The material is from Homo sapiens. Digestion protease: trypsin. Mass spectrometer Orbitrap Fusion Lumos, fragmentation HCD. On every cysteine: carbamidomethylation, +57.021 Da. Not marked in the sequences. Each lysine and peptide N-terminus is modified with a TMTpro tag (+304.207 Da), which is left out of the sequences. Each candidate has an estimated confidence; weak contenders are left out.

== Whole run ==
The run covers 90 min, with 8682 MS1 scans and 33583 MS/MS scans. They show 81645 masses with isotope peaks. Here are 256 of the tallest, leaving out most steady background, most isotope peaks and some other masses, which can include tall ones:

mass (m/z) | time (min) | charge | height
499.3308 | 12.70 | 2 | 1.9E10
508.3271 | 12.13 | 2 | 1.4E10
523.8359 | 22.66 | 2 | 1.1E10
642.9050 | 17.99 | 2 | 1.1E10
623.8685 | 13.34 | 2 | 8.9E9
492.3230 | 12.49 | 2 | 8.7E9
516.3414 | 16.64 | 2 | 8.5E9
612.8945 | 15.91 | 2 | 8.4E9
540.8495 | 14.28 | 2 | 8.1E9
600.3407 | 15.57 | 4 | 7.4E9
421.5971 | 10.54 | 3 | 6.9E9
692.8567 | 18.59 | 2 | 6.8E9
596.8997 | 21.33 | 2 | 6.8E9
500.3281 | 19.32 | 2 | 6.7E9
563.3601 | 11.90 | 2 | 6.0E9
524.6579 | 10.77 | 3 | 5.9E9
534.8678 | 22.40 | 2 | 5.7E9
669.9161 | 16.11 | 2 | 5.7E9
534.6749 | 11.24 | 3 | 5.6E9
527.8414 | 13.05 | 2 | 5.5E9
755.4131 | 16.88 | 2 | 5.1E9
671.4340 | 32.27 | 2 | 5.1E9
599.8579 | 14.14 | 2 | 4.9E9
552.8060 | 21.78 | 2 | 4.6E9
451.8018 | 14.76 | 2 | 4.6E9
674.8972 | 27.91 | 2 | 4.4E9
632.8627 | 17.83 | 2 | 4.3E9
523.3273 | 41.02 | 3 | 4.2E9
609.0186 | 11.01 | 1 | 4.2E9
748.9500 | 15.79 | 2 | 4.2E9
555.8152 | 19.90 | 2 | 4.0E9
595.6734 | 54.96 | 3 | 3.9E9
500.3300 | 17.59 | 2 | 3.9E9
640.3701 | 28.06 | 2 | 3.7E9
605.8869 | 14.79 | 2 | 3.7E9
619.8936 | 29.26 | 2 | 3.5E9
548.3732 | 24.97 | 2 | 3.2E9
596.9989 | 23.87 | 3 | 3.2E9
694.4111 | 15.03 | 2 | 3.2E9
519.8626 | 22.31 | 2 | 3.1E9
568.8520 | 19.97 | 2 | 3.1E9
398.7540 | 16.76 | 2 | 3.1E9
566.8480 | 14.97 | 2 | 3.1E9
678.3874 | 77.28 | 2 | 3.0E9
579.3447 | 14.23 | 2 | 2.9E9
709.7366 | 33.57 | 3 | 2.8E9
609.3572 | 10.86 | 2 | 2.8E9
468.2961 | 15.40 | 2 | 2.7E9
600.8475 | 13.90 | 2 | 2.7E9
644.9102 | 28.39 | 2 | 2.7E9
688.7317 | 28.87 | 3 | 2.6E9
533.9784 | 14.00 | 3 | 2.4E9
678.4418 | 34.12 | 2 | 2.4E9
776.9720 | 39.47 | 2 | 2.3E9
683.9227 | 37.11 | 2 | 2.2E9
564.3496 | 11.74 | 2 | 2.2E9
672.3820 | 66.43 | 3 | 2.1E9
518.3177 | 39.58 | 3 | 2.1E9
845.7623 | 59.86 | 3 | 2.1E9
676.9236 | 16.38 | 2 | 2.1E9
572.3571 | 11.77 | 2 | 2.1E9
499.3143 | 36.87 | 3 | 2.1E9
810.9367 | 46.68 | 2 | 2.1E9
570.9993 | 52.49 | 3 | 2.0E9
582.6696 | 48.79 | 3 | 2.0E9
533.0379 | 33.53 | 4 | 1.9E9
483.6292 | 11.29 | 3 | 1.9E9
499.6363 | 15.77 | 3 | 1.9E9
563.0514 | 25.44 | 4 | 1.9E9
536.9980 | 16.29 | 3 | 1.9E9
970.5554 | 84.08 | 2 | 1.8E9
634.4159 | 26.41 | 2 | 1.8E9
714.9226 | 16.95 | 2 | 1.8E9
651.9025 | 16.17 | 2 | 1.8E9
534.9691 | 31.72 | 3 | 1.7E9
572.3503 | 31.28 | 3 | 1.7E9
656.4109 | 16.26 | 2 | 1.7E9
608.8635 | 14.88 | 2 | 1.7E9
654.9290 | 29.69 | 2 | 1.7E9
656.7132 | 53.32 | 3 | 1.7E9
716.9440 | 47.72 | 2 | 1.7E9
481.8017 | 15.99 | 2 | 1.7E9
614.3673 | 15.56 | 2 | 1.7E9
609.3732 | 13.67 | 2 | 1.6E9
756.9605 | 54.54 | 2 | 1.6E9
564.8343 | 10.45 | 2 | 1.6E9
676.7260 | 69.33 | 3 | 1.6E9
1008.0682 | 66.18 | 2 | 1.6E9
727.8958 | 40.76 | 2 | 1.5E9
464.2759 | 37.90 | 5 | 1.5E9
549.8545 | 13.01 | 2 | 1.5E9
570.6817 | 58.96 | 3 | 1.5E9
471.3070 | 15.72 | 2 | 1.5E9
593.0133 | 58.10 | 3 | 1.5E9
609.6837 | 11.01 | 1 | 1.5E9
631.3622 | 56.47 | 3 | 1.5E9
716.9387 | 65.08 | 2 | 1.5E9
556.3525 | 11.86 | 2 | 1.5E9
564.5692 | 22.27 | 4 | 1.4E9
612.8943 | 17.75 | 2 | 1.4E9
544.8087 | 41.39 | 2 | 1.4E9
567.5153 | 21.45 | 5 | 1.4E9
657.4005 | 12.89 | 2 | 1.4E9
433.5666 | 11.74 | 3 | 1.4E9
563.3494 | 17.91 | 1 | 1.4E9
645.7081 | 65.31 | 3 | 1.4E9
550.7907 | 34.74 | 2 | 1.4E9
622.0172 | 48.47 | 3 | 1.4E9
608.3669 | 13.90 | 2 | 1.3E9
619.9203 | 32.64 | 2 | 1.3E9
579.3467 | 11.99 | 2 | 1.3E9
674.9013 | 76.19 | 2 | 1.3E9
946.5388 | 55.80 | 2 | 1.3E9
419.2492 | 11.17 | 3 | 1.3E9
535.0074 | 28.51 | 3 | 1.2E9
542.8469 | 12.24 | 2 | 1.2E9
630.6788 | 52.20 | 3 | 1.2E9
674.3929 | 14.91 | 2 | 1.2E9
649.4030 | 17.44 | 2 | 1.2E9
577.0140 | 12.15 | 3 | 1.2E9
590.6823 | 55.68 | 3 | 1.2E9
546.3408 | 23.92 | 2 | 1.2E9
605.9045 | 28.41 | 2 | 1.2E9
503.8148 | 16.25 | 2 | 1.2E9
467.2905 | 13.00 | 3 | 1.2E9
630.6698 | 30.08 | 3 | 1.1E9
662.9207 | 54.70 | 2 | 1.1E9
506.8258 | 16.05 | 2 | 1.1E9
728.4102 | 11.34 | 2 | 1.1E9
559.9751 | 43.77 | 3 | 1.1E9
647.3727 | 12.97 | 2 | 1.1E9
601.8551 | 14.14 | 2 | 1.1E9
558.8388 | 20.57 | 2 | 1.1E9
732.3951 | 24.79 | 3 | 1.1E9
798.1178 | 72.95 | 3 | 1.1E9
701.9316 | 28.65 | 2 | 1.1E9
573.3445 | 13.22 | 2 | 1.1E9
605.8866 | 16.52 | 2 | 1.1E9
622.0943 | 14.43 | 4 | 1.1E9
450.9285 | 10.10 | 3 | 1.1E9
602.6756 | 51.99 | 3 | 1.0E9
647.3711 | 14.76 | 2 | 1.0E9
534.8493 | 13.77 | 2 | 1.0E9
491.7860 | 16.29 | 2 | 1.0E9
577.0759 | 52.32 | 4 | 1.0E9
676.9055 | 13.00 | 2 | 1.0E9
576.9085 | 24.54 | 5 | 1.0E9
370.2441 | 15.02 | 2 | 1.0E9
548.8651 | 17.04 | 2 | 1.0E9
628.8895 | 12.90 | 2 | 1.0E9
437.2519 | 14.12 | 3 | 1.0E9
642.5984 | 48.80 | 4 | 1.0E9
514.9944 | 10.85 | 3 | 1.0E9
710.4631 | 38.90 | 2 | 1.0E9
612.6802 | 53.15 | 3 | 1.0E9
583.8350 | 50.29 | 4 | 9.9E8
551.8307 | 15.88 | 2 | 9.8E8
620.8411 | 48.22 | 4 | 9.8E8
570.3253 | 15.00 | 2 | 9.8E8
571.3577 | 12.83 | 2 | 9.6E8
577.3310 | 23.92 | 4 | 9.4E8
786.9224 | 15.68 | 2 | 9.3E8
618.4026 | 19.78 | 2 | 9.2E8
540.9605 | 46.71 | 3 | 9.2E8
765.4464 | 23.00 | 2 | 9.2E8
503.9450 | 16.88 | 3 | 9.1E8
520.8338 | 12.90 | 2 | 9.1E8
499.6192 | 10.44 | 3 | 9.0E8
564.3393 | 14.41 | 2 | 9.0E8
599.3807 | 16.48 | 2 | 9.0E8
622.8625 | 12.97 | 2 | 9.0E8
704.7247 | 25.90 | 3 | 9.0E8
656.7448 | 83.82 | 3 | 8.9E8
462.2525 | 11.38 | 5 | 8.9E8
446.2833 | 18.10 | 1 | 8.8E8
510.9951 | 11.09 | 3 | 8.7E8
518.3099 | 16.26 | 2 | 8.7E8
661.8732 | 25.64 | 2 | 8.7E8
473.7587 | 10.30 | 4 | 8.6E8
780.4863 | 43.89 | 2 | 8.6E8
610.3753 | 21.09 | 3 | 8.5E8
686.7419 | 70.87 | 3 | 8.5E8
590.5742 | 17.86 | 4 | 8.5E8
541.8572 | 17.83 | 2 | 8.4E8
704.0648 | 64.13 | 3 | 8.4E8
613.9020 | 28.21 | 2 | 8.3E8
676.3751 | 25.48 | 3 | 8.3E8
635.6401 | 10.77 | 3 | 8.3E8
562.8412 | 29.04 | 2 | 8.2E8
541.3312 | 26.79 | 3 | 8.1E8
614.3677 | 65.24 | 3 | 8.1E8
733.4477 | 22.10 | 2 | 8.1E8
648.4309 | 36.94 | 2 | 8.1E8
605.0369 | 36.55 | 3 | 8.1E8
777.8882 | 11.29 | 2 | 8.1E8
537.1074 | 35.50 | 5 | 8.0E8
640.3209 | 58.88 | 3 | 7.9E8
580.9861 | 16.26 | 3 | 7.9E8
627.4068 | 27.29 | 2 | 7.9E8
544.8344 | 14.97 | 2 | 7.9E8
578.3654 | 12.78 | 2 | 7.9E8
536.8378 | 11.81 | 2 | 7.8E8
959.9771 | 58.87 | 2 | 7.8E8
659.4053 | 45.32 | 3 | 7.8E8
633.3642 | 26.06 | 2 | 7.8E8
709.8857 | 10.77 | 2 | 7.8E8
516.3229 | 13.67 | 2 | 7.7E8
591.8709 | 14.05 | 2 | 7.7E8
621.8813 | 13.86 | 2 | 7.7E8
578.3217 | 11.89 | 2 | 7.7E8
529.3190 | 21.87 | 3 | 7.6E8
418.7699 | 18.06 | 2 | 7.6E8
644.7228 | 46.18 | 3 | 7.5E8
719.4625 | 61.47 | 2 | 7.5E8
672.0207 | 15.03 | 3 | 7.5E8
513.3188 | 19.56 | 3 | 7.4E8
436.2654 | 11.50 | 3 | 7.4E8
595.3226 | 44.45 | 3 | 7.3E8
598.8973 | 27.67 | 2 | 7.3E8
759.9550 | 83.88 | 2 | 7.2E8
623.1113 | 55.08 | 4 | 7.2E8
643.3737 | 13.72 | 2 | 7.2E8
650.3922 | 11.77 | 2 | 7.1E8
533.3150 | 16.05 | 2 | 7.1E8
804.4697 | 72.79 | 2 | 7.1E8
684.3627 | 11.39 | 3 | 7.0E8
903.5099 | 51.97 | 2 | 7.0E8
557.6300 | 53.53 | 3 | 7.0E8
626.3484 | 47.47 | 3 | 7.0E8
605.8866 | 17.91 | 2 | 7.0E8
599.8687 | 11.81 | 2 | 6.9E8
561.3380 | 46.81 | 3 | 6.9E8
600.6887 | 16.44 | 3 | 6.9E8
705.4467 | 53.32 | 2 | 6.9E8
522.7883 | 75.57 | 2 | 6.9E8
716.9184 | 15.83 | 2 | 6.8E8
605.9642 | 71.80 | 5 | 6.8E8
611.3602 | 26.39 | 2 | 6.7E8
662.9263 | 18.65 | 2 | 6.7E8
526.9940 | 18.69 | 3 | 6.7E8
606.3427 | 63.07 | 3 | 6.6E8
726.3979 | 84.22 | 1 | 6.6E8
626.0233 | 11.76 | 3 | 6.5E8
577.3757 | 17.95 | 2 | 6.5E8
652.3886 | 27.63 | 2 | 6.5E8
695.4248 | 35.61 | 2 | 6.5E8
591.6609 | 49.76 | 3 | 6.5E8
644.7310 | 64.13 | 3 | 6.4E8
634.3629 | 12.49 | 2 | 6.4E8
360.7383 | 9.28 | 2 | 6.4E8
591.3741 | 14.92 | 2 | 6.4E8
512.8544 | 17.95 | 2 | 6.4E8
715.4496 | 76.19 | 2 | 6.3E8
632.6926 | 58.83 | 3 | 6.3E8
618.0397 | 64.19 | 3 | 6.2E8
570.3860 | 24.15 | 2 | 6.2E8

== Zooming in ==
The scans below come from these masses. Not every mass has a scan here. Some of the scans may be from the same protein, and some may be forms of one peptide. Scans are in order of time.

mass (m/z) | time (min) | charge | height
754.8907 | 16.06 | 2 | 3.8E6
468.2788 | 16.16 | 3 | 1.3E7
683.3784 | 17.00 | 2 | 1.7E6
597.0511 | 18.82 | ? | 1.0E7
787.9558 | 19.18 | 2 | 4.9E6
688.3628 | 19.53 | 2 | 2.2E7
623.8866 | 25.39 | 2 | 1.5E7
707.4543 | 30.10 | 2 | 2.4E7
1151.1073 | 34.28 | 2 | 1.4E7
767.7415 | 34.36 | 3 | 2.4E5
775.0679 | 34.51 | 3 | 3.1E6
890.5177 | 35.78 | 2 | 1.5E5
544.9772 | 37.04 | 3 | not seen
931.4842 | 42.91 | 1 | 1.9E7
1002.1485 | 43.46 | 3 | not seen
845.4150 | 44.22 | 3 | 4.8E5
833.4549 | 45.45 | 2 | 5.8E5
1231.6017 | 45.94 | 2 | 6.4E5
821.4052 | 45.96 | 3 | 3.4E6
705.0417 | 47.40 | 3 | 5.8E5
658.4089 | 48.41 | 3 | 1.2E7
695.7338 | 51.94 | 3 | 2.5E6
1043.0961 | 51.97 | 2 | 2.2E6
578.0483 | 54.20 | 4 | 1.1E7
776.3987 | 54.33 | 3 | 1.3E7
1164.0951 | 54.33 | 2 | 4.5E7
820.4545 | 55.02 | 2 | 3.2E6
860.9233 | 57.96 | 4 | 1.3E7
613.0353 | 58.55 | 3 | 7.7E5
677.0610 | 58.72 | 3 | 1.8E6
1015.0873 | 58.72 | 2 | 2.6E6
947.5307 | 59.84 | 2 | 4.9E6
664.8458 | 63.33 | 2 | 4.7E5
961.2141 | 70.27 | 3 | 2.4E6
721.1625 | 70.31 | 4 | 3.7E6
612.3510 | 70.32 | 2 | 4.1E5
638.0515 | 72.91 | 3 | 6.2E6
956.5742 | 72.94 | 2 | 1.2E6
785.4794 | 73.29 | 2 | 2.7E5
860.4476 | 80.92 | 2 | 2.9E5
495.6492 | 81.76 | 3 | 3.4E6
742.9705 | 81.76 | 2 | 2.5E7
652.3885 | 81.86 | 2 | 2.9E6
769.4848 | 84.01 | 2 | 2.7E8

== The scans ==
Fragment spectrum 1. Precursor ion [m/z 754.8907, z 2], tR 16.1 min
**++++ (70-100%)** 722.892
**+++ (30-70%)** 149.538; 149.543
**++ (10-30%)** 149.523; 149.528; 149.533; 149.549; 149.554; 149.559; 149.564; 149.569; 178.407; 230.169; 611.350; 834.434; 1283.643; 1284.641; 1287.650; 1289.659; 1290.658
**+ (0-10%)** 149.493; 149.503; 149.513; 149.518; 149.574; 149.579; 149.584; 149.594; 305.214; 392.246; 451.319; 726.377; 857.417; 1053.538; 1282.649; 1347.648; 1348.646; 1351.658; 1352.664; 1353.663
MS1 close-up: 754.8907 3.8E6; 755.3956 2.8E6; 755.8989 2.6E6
Annotated peaks:
tag ion 305.214
b1 392.246
y1 451.319
y2 611.350
parent-CH4SO^2 722.892
y3 726.377
b5-CH4SO 834.434
y4 857.417
y6-CH4SO 1053.538
Best candidate: SM[Oxidation]IMDCK - fairly high

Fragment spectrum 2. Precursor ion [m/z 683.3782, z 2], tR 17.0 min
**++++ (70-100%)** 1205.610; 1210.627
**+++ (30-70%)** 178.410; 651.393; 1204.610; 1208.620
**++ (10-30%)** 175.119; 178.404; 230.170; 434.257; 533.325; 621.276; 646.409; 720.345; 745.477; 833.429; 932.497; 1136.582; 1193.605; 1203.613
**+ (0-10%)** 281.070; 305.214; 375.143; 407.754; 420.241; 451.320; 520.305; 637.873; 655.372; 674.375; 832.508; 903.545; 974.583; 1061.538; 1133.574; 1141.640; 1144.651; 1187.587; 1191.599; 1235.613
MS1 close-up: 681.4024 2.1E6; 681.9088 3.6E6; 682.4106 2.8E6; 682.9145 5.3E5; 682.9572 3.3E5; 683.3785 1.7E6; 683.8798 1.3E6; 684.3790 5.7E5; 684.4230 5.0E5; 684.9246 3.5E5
Annotated peaks:
y1 175.119
tag ion 305.214
y3-NH3 375.143
b1 434.257
b2 533.325
y6 621.276
b3 646.409
parent-H2O^2 674.375
y7 720.345
b4 745.477
b5 832.508
y8 833.429
b6 903.545
y9 932.497
b7 974.583
Best candidate: EVIVSAACGR - high

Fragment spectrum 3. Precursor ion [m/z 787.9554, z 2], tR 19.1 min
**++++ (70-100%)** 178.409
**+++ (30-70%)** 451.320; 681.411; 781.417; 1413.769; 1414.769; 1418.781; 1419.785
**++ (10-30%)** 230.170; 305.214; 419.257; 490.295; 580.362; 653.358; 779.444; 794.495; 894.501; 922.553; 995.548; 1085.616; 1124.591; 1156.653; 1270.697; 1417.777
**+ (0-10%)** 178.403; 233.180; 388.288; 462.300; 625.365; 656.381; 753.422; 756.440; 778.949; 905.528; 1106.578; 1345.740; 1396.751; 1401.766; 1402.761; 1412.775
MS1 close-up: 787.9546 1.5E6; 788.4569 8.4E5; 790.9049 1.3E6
Annotated peaks:
tag ion 305.214
b1 419.257
y1 451.320
a2 462.300
b2 490.295
y2 580.362
a3 625.365
b3 653.358
y3 681.411
a4 753.422
parent-H2O^2 778.949
parent-NH3^2 779.444
b4 781.417
y4 794.495
b5 894.501
y5-NH3 905.528
y5 922.553
b6 995.548
y6 1085.616
b7-H2O 1106.578
b7 1124.591
y7 1156.653
Best candidate: NAYQLTEK - high

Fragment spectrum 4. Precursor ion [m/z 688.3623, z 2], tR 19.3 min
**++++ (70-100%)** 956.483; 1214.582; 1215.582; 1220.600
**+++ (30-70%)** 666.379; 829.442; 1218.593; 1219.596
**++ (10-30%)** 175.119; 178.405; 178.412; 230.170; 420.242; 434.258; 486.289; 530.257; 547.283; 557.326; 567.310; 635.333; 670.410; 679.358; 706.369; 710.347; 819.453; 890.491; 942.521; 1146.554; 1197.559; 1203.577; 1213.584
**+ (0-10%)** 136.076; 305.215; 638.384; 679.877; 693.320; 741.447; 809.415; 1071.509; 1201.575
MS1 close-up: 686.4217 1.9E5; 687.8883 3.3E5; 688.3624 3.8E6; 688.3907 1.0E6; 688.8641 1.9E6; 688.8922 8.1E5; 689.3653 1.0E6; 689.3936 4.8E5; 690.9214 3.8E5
Annotated peaks:
Imm-Y 136.076
y1 175.119
tag ion 305.215
b1 420.242
y5-NH3 530.257
y5 547.283
b2 567.310
a3 638.384
b3 666.379
parent-H2O^2 679.358
y6-NH3 693.320
y6 710.347
y7 809.415
b4 829.442
y8 956.483
Best candidate: DFVYPSSTR - high

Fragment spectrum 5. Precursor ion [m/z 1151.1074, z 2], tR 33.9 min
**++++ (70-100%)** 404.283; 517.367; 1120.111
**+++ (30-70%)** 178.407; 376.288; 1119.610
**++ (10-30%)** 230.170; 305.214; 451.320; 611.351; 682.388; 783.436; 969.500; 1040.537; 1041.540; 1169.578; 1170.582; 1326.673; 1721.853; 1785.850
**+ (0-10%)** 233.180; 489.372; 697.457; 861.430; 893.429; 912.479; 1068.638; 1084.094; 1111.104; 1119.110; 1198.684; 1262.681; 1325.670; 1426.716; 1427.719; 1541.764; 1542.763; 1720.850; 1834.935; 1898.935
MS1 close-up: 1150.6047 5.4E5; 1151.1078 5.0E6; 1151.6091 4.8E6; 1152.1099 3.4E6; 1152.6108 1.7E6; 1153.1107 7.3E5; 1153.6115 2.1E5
Annotated peaks:
tag ion 305.214
a1 376.288
b1 404.283
y1 451.320
a2 489.372
b2 517.367
y2 611.351
y3 682.388
b4-CH4SO 697.457
y4 783.436
y5 912.479
y6 969.500
y7 1040.537
y7+i 1041.540
b8-CH4SO 1068.638
parent-CH4SO^2 1119.110
y8 1169.578
y8+i 1170.582
y10 1325.670
y11 1426.716
y14-CH4SO 1720.850
Best candidate: VLPM[Oxidation]NTGVEAGETACK - high

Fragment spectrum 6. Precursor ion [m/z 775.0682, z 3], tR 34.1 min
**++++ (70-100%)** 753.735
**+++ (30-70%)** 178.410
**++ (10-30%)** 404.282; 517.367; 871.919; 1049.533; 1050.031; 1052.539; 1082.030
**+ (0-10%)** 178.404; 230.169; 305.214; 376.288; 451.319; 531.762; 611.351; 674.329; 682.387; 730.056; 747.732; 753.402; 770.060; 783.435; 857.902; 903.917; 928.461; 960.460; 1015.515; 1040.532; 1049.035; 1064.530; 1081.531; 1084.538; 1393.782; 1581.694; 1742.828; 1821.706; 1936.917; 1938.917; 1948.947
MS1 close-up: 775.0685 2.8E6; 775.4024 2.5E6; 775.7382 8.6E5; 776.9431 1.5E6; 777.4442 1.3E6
Annotated peaks:
tag ion 305.214
a1 376.288
b1 404.282
y1 451.319
b2 517.367
y7^2 531.762
y2 611.351
y10^2 674.329
y3 682.387
parent-CH4SO^3 753.735
y4 783.435
y14-CH4SO^2 871.919
y14^2 903.917
y15-CH4SO^2 928.461
y15^2 960.460
y14-CH4SO 1742.828
Best candidate: VLPM[Oxidation]NTGVEAGETACK and a sodium ion in place of a proton (+21.982 Da), position not fixed by the fragments - low

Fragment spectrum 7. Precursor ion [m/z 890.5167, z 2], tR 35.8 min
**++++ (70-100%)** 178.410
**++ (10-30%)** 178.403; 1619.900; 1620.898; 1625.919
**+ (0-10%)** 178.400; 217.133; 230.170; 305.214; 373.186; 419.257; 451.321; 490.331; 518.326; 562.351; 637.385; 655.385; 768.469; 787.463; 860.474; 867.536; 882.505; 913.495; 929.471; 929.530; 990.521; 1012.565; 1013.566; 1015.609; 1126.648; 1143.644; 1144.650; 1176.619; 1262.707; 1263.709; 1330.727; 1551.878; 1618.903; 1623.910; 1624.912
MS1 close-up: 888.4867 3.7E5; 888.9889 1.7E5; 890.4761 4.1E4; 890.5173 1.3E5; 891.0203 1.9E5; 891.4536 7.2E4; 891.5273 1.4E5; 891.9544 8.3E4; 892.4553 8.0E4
Annotated peaks:
tag ion 305.214
b1 419.257
y1 451.321
a2 490.331
b2 518.326
y2-H2O 562.351
y3 637.385
b3 655.385
b4 768.469
b5 867.536
y5 913.495
y6 1012.565
b7 1143.644
b7+i 1144.650
y8 1262.707
Best candidate: NVHIVFEGEK - high

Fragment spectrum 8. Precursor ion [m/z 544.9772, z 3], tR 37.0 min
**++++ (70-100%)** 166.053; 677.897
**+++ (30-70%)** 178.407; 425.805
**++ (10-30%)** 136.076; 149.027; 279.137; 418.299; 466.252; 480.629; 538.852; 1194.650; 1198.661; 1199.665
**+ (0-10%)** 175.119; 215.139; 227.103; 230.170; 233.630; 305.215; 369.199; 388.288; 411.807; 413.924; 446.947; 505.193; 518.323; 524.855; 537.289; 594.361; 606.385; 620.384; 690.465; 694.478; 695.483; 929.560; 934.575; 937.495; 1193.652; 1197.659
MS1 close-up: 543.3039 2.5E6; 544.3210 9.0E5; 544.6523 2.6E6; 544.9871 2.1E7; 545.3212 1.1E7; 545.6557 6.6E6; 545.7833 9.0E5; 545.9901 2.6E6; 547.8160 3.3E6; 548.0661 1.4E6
Annotated peaks:
Imm-Y 136.076
y1 166.053
y2-CH4SO 215.139
int. PE 227.103
y2 279.137
tag ion 305.215
b1 418.299
b2^2 425.805
int. PEYD 505.193
b4^2 538.852
b5^2 620.384
b6^2 677.897
Best candidate: LKPEYDIM[Oxidation] - high

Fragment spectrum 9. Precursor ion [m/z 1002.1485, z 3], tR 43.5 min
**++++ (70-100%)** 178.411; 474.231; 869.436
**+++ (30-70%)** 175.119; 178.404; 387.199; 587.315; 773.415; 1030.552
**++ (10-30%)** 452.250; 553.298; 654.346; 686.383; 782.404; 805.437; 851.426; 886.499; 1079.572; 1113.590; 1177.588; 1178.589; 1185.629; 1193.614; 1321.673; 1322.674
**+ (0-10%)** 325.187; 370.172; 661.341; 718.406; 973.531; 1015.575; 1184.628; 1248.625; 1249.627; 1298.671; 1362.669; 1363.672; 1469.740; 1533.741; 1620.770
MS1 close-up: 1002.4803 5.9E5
Annotated peaks:
y1 175.119
int. PLN 325.187
y3-NH3 370.172
y3 387.199
b1 452.250
y4 474.231
b2 553.298
y5 587.315
b3 654.346
y6 686.383
b4-CH4SO 718.406
y7 773.415
b4 782.404
b5-CH4SO 805.437
b5-H2O 851.426
b5 869.436
y8 886.499
y9 973.531
b7-CH4SO 1015.575
y10 1030.552
b7 1079.572
b8 1193.614
b9 1321.673
b9+i 1322.674
Best candidate: M[Oxidation]TTQSPLNQSSM[Dioxidation]NAMGSLSVLSPDR - low / M[Oxidation]TTQSPLNQSSMNAM[Dioxidation]GSLSVLSPDR - very low
Too few site-determining ions to place the modification firmly.

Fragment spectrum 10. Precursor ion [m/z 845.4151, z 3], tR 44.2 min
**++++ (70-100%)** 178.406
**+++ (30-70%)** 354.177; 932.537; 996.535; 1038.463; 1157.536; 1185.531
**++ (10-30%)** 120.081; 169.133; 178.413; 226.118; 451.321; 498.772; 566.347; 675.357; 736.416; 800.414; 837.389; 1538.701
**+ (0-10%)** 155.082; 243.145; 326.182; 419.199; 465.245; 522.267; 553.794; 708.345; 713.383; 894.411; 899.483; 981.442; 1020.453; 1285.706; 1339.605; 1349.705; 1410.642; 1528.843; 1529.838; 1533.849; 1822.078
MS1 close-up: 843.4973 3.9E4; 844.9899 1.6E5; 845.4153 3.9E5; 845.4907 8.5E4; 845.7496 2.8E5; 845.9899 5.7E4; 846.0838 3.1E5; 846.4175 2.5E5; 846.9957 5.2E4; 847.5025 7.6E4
Annotated peaks:
Imm-F 120.081
int. PG 155.082
int. QP 226.118
int. PGAQ 354.177
y1 451.321
b1 465.245
y6^2 498.772
b2 522.267
y7-H2O^2 553.794
y2 566.347
y10^2 675.357
b3 708.345
y3 713.383
y4-CH4SO 736.416
y4 800.414
b4 837.389
b5 894.411
y5 899.483
y6-CH4SO 932.537
b6 981.442
y6 996.535
b7-H2O 1020.453
b7 1038.463
a8 1157.536
b8 1185.531
y10-CH4SO 1285.706
b10 1339.605
y10 1349.705
b11 1410.642
b12 1538.701
Best candidate: CGWEGSGFPGAQPVSM[Oxidation]DK - high

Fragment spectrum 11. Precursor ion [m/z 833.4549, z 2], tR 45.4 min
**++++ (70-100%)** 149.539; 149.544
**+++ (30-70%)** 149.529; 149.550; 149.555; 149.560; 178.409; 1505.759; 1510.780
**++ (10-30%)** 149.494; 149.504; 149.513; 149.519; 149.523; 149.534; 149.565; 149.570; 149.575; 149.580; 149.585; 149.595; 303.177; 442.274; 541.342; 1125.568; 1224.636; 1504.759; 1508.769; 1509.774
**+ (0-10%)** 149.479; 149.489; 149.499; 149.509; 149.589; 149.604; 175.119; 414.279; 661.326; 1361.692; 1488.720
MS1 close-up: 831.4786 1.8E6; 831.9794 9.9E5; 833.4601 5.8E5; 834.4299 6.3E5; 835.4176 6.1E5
Annotated peaks:
y1 175.119
y2 303.177
a1 414.279
b1 442.274
b2 541.342
y9 1125.568
y10 1224.636
Best candidate: HVFAIFNTEQR - fairly high

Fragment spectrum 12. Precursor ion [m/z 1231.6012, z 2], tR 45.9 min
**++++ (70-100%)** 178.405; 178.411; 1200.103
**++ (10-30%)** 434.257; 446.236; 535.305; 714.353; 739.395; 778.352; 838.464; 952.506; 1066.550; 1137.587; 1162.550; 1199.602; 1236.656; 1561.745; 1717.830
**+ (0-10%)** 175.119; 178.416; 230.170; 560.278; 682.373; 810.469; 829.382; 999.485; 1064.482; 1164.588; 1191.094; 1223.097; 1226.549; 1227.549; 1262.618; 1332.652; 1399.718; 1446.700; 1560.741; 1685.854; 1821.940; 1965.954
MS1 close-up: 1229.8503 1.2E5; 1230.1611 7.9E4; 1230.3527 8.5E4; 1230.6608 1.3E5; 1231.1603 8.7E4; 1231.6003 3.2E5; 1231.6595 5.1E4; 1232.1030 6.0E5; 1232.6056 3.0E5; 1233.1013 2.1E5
Annotated peaks:
y1 175.119
b1 434.257
y4 446.236
b2 535.305
y5 560.278
b3 682.373
y7-CH4SO 714.353
b4 739.395
y7 778.352
a5 810.469
y8-CH4SO 829.382
b5 838.464
b6 952.506
y10-CH4SO 999.485
b7 1066.550
b8 1137.587
y11-CH4SO 1162.550
parent-CH4SO^2 1199.602
parent-NH3^2 1223.097
y11 1226.549
y11+i 1227.549
b9 1236.656
y13-CH4SO 1332.652
b10 1399.718
y14-CH4SO 1446.700
y15-CH4SO 1560.741
y15-CH4SO+i 1561.745
Best candidate: ETFGVNNAVYGIDAM[Oxidation]NPSSR - high

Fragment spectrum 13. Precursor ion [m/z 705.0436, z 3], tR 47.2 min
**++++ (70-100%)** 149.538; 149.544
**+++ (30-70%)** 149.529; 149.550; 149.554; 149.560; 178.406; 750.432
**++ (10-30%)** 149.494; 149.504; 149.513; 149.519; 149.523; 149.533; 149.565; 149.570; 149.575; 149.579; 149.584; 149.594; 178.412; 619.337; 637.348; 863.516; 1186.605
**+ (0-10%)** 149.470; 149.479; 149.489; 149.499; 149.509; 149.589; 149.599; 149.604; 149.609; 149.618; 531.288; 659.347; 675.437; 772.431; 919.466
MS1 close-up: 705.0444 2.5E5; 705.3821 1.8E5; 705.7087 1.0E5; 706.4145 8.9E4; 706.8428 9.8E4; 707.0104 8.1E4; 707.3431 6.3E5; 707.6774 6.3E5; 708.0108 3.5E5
Annotated peaks:
y4 531.288
b4-H2O 619.337
b4 637.348
y5 659.347
b5 750.432
y6 772.431
b6 863.516
y7 919.466
y10-CH4SO 1186.605
Best candidate: SASSLITTEM[Oxidation]LQDIQR - fairly high

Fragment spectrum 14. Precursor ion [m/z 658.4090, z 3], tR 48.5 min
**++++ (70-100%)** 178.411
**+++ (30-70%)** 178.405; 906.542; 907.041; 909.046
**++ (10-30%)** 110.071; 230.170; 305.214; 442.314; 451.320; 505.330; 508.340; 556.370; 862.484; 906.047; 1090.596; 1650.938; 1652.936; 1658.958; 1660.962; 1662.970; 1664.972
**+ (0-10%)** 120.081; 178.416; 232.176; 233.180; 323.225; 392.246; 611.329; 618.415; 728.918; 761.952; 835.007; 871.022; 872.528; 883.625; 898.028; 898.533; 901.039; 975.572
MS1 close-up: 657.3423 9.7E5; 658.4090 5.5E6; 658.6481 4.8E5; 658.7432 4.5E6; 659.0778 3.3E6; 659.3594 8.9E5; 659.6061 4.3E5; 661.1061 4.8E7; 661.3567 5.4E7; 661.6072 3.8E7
Annotated peaks:
tag ion 305.214
b1 392.246
y2^2 442.314
y1 451.320
b2 505.330
y4^2 556.370
b8^2 761.952
b5 862.484
y2 883.625
b7 1090.596
Best candidate: SLEIDDLKK - fairly high

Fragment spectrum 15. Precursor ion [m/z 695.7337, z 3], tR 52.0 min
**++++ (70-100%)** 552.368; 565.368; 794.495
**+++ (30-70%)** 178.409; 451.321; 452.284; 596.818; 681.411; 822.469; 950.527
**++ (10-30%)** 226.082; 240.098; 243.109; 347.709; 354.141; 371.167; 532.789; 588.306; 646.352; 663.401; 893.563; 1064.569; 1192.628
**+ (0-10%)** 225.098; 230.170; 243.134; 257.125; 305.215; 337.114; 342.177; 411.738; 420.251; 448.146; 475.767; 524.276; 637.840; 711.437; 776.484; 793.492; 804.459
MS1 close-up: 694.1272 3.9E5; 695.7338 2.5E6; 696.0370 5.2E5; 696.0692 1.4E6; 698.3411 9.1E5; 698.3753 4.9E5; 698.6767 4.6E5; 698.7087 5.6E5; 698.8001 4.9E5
Annotated peaks:
int. QN 243.109
int. LE 243.134
int. QQ 257.125
tag ion 305.215
int. NQV 342.177
int. QQN 371.167
y1 451.321
b1 452.284
y2 552.368
b2 565.368
y3-H2O 663.401
y3 681.411
y4-H2O 776.484
y4 794.495
b4-H2O 804.459
b4 822.469
y5 893.563
b5 950.527
b6 1064.569
b7 1192.628
Best candidate: FLEQQNQVLETK - high

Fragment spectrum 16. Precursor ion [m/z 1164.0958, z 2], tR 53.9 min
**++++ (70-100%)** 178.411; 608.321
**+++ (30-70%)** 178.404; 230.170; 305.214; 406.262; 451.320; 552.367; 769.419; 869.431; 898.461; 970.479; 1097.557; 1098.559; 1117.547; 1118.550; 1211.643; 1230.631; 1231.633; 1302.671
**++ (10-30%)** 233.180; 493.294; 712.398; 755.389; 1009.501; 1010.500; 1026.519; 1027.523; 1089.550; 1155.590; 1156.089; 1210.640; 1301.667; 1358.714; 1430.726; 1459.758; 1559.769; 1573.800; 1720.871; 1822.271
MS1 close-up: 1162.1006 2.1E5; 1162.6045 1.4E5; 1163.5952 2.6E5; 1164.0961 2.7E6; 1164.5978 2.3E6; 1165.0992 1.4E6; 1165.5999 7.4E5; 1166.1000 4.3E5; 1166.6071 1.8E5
Annotated peaks:
tag ion 305.214
b1 406.262
y1 451.320
b2 493.294
y2 552.367
b3 608.321
y3 712.398
b4 755.389
y4 769.419
b5 869.431
y5 898.461
b6 970.479
y6-NH3 1009.501
y6 1026.519
y6+i 1027.523
a7 1089.550
y7 1097.557
y7+i 1098.559
b7 1117.547
b7+i 1118.550
parent-NH3^2 1155.590
parent-NH3^2+i 1156.089
y8 1210.640
b8 1230.631
b8+i 1231.633
b9 1301.667
Best candidate: TSDFNTFLAQEGCTK - high

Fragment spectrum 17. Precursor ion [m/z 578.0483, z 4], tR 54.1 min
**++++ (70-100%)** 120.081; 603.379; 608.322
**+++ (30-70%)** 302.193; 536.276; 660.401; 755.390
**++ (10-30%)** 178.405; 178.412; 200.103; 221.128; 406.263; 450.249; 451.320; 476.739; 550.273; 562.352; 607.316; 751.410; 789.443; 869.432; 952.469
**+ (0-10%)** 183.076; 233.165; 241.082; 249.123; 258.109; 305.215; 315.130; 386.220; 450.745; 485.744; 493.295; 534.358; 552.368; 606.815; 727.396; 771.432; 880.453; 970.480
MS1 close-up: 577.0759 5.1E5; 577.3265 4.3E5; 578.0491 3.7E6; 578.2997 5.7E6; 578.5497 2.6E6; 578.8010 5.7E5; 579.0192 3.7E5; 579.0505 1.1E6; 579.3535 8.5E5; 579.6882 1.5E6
Against scan 16, this peptide measures about 18.01 Da lighter. Recurring here: that scan's b1, b2, b3, b4, b5, y1 and y2. Shifted by that mass: that scan's b6 to 952.469.
Annotated peaks:
Imm-F 120.081
int. AQ 200.103
int. QE 258.109
tag ion 305.215
int. QEG 315.130
b1 406.263
y1 451.320
y14^4 476.739
b2 493.295
y2-H2O 534.358
y2 552.368
b3 608.322
a4 727.396
y4-H2O 751.410
b4 755.390
b5 869.432
y5-H2O 880.453
b6 952.469
Best candidate: TSDFNT[Dehydrated]FLAQEGCTK - fairly high

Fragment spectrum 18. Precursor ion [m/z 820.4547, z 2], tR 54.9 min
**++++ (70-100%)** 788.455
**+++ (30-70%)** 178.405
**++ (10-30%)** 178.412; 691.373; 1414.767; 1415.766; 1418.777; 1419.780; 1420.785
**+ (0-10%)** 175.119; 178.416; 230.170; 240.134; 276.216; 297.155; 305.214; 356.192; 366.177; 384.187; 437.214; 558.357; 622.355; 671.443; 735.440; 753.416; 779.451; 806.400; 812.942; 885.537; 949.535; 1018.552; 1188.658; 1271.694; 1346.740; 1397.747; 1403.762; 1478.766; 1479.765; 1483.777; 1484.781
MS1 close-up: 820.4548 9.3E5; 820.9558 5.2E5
Annotated peaks:
y1 175.119
tag ion 305.214
b3-CH4SO 558.357
b3 622.355
b4-CH4SO 671.443
y6 691.373
b4 735.440
parent-CH4SO^2 788.455
y7 806.400
b6-CH4SO 885.537
b6 949.535
y9 1018.552
y11 1188.658
Best candidate: M[Oxidation]GLLVDLTNTSR - fairly high

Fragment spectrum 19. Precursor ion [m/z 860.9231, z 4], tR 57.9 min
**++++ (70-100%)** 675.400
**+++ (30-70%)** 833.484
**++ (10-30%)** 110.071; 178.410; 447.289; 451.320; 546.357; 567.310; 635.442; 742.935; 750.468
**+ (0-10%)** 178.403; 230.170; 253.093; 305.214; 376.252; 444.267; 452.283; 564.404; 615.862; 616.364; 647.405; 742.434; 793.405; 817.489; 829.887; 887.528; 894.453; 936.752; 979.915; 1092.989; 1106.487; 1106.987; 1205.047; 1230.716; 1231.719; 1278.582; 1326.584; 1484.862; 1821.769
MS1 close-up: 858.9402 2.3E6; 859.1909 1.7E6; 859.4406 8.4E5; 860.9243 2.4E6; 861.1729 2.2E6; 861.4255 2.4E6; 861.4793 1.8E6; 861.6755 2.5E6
Annotated peaks:
Imm-H 110.071
tag ion 305.214
y5^2 444.267
y1 451.320
b1 452.283
y2 564.404
b2 567.310
y8^2 615.862
y8^2+i 616.364
y3 635.442
y11^2 742.434
y11^2+i 742.935
y4 750.468
b4 793.405
y5 887.528
b5 894.453
y8 1230.716
y8+i 1231.719
Best candidate: FDPETNSDDACTYHPGVPVFHDALK - fairly high

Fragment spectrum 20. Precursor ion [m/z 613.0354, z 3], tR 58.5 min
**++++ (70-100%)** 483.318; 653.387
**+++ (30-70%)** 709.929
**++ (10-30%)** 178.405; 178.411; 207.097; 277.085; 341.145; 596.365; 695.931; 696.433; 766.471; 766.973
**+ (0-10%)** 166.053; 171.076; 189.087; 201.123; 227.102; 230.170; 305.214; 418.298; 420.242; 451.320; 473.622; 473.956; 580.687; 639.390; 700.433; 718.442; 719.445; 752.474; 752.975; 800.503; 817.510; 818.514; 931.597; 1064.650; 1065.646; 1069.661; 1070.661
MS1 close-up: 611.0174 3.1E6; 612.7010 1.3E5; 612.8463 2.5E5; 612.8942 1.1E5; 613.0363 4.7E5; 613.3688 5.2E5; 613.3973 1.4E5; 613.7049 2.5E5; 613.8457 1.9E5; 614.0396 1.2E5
Annotated peaks:
y2-H2O 189.087
int. VT 201.123
y2 207.097
int. PE 227.102
tag ion 305.214
int. PEN 341.145
b1 420.242
b3^2 483.318
b5^2 596.365
b6^2 653.387
y10-H2O^2 700.433
b7^2 709.929
b8^2 766.471
b8^2+i 766.973
Best candidate: DLKPENILVTS - high

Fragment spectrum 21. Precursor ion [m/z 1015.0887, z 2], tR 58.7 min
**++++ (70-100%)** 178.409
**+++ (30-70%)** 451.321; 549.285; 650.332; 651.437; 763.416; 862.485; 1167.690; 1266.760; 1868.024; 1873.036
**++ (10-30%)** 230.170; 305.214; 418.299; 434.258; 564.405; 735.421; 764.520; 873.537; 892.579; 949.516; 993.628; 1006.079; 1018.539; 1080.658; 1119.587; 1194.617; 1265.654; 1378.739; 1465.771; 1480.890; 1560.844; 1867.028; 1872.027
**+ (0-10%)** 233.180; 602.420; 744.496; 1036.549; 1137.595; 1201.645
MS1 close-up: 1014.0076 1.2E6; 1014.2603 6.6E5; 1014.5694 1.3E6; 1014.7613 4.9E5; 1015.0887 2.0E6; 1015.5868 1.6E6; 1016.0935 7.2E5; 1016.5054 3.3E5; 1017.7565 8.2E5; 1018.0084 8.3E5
Annotated peaks:
tag ion 305.214
b1 434.258
y1 451.321
b2 549.285
y2 564.405
b3 650.332
y3 651.437
a4 735.421
b4 763.416
y4 764.520
b5 862.485
y6 892.579
b6 949.516
y7 993.628
parent-H2O^2 1006.079
b7-H2O 1018.539
b7 1036.549
y8 1080.658
b8-H2O 1119.587
b8 1137.595
y9 1167.690
b9 1194.617
b10 1265.654
y10 1266.760
b11 1378.739
b12 1465.771
y12 1480.890
b13-H2O 1560.844
Best candidate: EDTIVSSTGALSLK - high

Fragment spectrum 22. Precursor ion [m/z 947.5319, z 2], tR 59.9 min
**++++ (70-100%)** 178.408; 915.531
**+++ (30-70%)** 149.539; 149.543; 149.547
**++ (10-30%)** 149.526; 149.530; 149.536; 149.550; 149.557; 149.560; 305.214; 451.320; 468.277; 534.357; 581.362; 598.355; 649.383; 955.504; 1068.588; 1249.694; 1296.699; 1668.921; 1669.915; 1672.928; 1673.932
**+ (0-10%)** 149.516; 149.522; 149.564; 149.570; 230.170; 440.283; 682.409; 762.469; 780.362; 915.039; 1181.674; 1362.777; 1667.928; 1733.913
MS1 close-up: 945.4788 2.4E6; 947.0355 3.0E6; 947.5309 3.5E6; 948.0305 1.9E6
Annotated peaks:
tag ion 305.214
a1 440.283
y1 451.320
b1 468.277
y2-CH4SO 534.357
b2 581.362
y2 598.355
y3-CH4SO 649.383
b3 682.409
y4-CH4SO 762.469
parent-CH4SO^2 915.531
b6 955.504
b7 1068.588
b8 1181.674
y9-CH4SO 1249.694
b9 1296.699
y10-CH4SO 1362.777
Best candidate: YITGTDILDM[Oxidation]K - high

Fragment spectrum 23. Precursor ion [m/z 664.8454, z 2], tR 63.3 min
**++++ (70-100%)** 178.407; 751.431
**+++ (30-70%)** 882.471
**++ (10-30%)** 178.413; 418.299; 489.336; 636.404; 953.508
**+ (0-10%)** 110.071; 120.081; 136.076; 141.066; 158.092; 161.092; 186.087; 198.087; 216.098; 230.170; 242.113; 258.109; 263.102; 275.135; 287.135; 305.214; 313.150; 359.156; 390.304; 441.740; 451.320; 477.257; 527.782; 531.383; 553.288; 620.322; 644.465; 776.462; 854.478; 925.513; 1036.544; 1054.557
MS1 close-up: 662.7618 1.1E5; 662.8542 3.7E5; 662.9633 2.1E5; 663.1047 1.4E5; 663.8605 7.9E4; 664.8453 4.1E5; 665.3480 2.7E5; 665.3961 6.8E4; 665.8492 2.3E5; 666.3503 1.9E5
Annotated peaks:
Imm-F 120.081
int. NA-CO 158.092
y2 161.092
int. NA 186.087
int. TN-H2O 198.087
int. TN 216.098
y3-NH3 258.109
int. FD 263.102
y3 275.135
int. ATN 287.135
tag ion 305.214
y4-NH3 359.156
a1 390.304
b1 418.299
b2 489.336
b3 636.404
b4 751.431
a5 854.478
b5 882.471
a6 925.513
b6 953.508
b7-H2O 1036.544
b7 1054.557
Best candidate: LAFDMATNAA - high

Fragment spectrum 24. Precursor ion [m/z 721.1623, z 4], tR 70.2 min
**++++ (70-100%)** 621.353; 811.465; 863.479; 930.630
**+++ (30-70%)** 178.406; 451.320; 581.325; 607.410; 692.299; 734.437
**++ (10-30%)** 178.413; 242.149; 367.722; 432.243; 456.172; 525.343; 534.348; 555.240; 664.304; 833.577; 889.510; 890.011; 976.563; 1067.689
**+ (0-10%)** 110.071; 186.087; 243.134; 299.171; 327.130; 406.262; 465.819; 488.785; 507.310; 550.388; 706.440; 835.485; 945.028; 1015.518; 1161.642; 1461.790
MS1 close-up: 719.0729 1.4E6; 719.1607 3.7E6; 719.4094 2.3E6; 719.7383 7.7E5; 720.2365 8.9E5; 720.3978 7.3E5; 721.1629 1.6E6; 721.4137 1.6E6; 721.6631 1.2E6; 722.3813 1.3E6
Annotated peaks:
Imm-H 110.071
int. QG 186.087
int. LQ 242.149
int. IE 243.134
int. LQG 299.171
int. PND 327.130
b1 406.262
y1 451.320
int. PNDE 456.172
y6^2 465.819
b2 507.310
y7^2 534.348
y2 550.388
int. PNDEV 555.240
y3 607.410
b3 621.353
int. PNDEVH 692.299
a4 706.440
b4 734.437
y12^2 811.465
y5 833.577
a5 835.485
b5 863.479
y14^2 889.510
y14^2+i 890.011
y6 930.630
y15-NH3^2 945.028
b6 976.563
y7 1067.689
b8 1161.642
Best candidate: TTNIELQGVPNDEVHPLLGVK - high

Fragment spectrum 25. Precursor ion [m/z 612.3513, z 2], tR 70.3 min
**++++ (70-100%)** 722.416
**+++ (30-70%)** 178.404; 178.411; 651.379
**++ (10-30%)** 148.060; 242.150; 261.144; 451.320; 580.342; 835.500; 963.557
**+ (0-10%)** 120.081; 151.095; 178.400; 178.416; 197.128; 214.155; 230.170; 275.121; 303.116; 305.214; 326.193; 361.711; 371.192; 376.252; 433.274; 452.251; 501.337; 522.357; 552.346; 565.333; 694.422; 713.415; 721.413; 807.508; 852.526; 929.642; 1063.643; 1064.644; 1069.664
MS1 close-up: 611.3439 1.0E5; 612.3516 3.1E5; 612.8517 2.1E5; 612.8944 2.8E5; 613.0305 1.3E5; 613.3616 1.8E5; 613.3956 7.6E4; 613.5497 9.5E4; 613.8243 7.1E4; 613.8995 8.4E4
Annotated peaks:
Imm-F 120.081
y1 148.060
int. LQ-CO 214.155
int. LQ 242.150
y2 261.144
tag ion 305.214
y3-H2O 371.192
b1 376.252
b2 433.274
a3 552.346
b3 580.342
b4 651.379
a5 694.422
b5 722.416
a6 807.508
b6 835.500
b7 963.557
Best candidate: AGFAALQLE - high

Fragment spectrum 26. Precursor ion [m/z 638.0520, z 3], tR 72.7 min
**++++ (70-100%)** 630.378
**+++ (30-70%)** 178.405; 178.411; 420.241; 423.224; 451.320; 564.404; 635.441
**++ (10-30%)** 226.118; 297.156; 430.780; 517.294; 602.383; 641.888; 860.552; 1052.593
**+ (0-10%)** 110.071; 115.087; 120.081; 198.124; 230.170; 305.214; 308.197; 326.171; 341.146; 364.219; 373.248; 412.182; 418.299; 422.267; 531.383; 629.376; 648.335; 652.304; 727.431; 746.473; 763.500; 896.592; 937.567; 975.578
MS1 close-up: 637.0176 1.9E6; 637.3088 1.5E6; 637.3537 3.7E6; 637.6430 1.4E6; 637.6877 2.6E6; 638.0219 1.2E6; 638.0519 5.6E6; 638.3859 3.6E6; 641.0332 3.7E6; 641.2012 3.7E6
Annotated peaks:
int. PQ-CO 198.124
int. PQ 226.118
int. PQA 297.156
tag ion 305.214
int. PLP 308.197
int. PLD 326.171
int. DPQ 341.146
int. DPQA 412.182
b1 420.241
y5-NH3^2 422.267
int. PPLD 423.224
y5^2 430.780
y1 451.320
b2 517.294
y2 564.404
a3 602.383
b3 630.378
y3 635.441
y9^2 641.888
int. PPLDPQ 648.335
b4 727.431
y4-NH3 746.473
y4 763.500
y5 860.552
b6 937.567
y6 975.578
b7 1052.593
Best candidate: DPLPPLDPQAIK - high

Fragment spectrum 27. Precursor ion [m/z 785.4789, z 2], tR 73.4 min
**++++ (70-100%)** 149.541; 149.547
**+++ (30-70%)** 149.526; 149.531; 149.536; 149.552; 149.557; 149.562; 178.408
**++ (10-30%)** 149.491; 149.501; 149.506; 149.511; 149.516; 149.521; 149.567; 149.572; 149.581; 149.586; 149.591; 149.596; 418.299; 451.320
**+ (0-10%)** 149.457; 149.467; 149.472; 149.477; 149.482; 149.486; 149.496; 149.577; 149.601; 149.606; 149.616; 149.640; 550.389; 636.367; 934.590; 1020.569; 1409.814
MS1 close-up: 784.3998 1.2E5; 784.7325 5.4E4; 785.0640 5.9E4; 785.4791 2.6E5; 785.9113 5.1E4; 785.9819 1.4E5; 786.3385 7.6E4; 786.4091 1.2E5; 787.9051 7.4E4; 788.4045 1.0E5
Annotated peaks:
b1 418.299
y1 451.320
y2 550.389
b2 636.367
y6 934.590
b6 1020.569
Best candidate: LW[Dioxidation]GVIDVK - low

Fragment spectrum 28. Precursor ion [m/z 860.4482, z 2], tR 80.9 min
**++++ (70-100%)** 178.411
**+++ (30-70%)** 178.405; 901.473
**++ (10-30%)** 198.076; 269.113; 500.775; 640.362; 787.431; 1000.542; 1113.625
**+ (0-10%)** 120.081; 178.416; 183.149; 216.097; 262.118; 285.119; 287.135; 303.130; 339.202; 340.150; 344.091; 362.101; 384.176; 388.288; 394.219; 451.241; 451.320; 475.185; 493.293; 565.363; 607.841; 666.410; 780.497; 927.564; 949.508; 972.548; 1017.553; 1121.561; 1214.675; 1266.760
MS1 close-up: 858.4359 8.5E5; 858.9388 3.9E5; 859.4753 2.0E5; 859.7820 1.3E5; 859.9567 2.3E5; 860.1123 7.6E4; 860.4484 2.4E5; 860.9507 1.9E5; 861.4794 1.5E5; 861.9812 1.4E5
Annotated peaks:
Imm-F 120.081
int. TNS-H2O 285.119
y3-H2O 287.135
int. TNS 303.130
b2 493.293
b3 640.362
b4 787.431
b5 901.473
a6 972.548
b6 1000.542
b7 1113.625
b8 1214.675
Best candidate: STFFNVLTNSQAS - high

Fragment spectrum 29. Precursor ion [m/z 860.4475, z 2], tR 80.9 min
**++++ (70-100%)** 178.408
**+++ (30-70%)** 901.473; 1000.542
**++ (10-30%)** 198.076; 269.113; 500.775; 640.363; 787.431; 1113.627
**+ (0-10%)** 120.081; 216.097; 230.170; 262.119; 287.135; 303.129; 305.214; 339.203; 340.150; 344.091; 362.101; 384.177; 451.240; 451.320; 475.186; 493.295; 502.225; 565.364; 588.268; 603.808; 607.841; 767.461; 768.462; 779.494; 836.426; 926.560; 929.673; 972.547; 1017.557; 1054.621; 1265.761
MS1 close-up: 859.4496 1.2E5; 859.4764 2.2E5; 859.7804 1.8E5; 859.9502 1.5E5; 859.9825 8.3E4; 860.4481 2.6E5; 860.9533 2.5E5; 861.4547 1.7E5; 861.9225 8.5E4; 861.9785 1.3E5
Same precursor as scan 28 and at about the same time. Shared peaks include that scan's b2, b3, b4, b5, b6 and b7.
Annotated peaks:
Imm-F 120.081
y3-H2O 287.135
int. TNS 303.129
tag ion 305.214
b2 493.295
b3 640.363
b4 787.431
b5 901.473
a6 972.547
b6 1000.542
b7 1113.627
Best candidate: STFFNVLTNSQAS - high

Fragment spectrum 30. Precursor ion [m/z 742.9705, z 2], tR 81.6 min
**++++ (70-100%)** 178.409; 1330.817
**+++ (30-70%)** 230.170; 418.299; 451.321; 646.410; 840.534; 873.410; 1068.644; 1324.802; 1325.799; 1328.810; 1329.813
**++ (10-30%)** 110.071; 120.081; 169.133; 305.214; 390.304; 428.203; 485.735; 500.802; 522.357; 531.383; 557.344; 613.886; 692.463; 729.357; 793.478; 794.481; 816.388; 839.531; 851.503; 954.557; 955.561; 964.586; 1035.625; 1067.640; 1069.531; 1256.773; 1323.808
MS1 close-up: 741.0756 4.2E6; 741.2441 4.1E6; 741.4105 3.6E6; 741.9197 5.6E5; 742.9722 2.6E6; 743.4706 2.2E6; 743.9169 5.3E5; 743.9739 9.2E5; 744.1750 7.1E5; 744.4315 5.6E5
Annotated peaks:
Imm-F 120.081
tag ion 305.214
a1 390.304
b1 418.299
y1 451.321
b2 531.383
b3 646.410
y3 692.463
b4 793.478
y4 839.531
y5 954.557
y6 1067.640
Best candidate: LLDFLQK - fairly high

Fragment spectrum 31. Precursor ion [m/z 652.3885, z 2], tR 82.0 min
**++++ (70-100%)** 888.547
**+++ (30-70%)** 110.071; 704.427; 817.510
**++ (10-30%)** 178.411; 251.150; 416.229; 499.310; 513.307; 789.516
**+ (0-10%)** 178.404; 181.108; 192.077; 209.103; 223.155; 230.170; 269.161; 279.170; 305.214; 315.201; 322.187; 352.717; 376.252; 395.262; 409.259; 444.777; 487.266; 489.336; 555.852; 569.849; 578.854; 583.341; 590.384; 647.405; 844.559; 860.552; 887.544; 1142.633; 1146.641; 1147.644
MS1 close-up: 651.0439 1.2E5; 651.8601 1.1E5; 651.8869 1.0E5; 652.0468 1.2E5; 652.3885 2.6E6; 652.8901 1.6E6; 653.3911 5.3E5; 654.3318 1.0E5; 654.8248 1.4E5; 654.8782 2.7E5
Annotated peaks:
Imm-H 110.071
int. AH-CO 181.108
int. AH 209.103
int. HL-CO 223.155
int. HL 251.150
y2 279.170
tag ion 305.214
int. IAH 322.187
b1 376.252
y3 416.229
y4 487.266
b2 489.336
b8^2 513.307
b9^2 569.849
b3 590.384
b4 647.405
b5 704.427
a6 789.516
b6 817.510
a7 860.552
b7 888.547
Best candidate: ALTGGIAHLF - high

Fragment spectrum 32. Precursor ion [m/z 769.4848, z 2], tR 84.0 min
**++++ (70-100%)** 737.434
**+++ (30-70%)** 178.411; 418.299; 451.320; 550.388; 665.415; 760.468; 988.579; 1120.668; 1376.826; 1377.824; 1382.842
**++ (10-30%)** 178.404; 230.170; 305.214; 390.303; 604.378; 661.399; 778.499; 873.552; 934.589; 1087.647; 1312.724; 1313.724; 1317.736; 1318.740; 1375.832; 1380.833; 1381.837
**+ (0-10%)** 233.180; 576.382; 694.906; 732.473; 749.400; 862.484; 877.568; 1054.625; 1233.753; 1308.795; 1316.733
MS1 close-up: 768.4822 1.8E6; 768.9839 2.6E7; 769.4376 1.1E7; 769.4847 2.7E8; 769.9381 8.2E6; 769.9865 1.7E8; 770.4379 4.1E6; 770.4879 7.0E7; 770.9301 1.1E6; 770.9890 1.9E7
Annotated peaks:
tag ion 305.214
a1 390.303
b1 418.299
y1 451.320
y2 550.388
a2 576.382
b2 604.378
b3 661.399
y3 665.415
a4 732.473
b4 760.468
y4 778.499
b5 873.552
y5 877.568
y6 934.589
b6 988.579
b7 1087.647
y7 1120.668
Best candidate: LWGVIDVK - high

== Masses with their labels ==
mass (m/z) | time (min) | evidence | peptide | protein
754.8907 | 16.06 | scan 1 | SM[Oxidation]IMDCK | RCC2
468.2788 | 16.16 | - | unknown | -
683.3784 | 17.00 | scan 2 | EVIVSAACGR | RCC2
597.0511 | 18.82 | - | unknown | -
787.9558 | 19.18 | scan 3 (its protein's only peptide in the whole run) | NAYQLTEK | CEP55 (rests on one peptide)
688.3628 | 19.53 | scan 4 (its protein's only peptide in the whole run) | DFVYPSSTR | SORBS3 (rests on one peptide)
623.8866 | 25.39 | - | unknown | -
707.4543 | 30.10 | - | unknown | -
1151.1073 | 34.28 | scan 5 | VLPM[Oxidation]NTGVEAGETACK | OAT
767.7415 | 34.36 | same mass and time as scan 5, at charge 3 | VLPM[Oxidation]NTGVEAGETACK | OAT
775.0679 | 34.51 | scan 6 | VLPM[Oxidation]NTGVEAGETACK with a sodium ion in place of a proton (+21.982 Da); the site is not settled (only a guess) | OAT, if the peptide is right
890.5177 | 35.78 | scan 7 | NVHIVFEGEK | CHORDC1
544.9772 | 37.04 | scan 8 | LKPEYDIM[Oxidation] | OLA1
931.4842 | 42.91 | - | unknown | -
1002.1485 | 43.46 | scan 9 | M[Oxidation]TTQSPLNQSSM[Dioxidation]NAMGSLSVLSPDR (site uncertain) | GCN1
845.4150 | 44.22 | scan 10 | CGWEGSGFPGAQPVSM[Oxidation]DK | RNGTT
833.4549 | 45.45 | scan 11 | HVFAIFNTEQR | DNM2
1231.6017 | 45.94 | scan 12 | ETFGVNNAVYGIDAM[Oxidation]NPSSR | EIF3J
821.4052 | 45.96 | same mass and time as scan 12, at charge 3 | ETFGVNNAVYGIDAM[Oxidation]NPSSR | EIF3J
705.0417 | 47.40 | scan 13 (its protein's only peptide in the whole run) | SASSLITTEM[Oxidation]LQDIQR | NPAT (rests on one peptide)
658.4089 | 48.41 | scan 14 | SLEIDDLKK | EIF3J
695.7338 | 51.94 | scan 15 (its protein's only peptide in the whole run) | FLEQQNQVLETK | KRT73 (or a close relative), a contaminant (rests on one peptide)
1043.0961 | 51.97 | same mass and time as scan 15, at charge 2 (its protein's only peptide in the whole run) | FLEQQNQVLETK | KRT73 (or a close relative), a contaminant (rests on one peptide)
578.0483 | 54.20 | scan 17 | TSDFNT[Dehydrated]FLAQEGCTK | CHORDC1
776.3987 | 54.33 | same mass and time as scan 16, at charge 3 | TSDFNTFLAQEGCTK | CHORDC1
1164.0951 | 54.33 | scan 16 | TSDFNTFLAQEGCTK | CHORDC1
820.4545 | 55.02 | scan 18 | M[Oxidation]GLLVDLTNTSR | RNGTT
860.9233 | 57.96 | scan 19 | FDPETNSDDACTYHPGVPVFHDALK | CHORDC1
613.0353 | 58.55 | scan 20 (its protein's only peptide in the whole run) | DLKPENILVTS | CDK4 (rests on one peptide)
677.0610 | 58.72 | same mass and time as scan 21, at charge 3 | EDTIVSSTGALSLK | DLD
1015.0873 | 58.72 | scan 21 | EDTIVSSTGALSLK | DLD
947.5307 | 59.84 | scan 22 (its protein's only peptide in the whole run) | YITGTDILDM[Oxidation]K | TMED5 (rests on one peptide)
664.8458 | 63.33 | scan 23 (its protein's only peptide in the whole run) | LAFDMATNAA | OSTF1 (rests on one peptide)
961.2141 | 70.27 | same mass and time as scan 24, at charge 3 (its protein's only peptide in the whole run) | TTNIELQGVPNDEVHPLLGVK | RBBP5 (rests on one peptide)
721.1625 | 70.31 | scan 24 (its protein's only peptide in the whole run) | TTNIELQGVPNDEVHPLLGVK | RBBP5 (rests on one peptide)
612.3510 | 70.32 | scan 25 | AGFAALQLE | OLA1
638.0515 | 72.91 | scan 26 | DPLPPLDPQAIK | GCN1
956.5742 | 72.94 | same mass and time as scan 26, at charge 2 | DPLPPLDPQAIK | GCN1
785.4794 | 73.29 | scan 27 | LW[Dioxidation]GVIDVK (only a guess) | CHORDC1, if the peptide is right
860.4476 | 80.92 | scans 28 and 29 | STFFNVLTNSQAS | OLA1
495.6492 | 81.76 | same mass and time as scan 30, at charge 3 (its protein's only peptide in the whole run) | LLDFLQK | SUPT20H (rests on one peptide)
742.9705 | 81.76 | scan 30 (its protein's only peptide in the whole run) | LLDFLQK | SUPT20H (rests on one peptide)
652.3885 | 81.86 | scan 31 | ALTGGIAHLF | DLD
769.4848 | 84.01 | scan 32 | LWGVIDVK | CHORDC1

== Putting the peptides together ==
- Scans 1 and 2: 2 peptides of Protein RCC2 (RCC2, Q9P258). These scans cover residues 202-211 and 266-272 of its 522 residues.
- Scans 7, 16, 17, 19 and 32: 4 peptides of Cysteine and histidine-rich domain-containing protein 1 (CHORDC1, Q9UHD1). These scans cover residues 14-38, 199-213, 265-274 and 282-289 of its 332 residues. Scan 27 may belong here too.
- Scans 8, 25, 28 and 29: 3 peptides of Obg-like ATPase 1 (OLA1, Q9NTK5). These scans cover residues 36-48, 179-186 and 298-306 of its 396 residues.
- Scans 9 and 26: 2 peptides of Stalled ribosome sensor GCN1 (GCN1, Q92616). These scans cover residues 713-737 and 2580-2591 of its 2671 residues.
- Scans 10 and 18: 2 peptides of mRNA-capping enzyme (RNGTT, O60942). These scans cover residues 61-72 and 261-278 of its 597 residues.
- Scans 12 and 14: 2 peptides of Eukaryotic translation initiation factor 3 subunit J (EIF3J, O75822). These scans cover residues 134-153 and 190-198 of its 258 residues.
- Scans 21 and 31: 2 peptides of Dihydrolipoyl dehydrogenase, mitochondrial (DLD, P09622). These scans cover residues 133-142 and 197-210 of its 509 residues.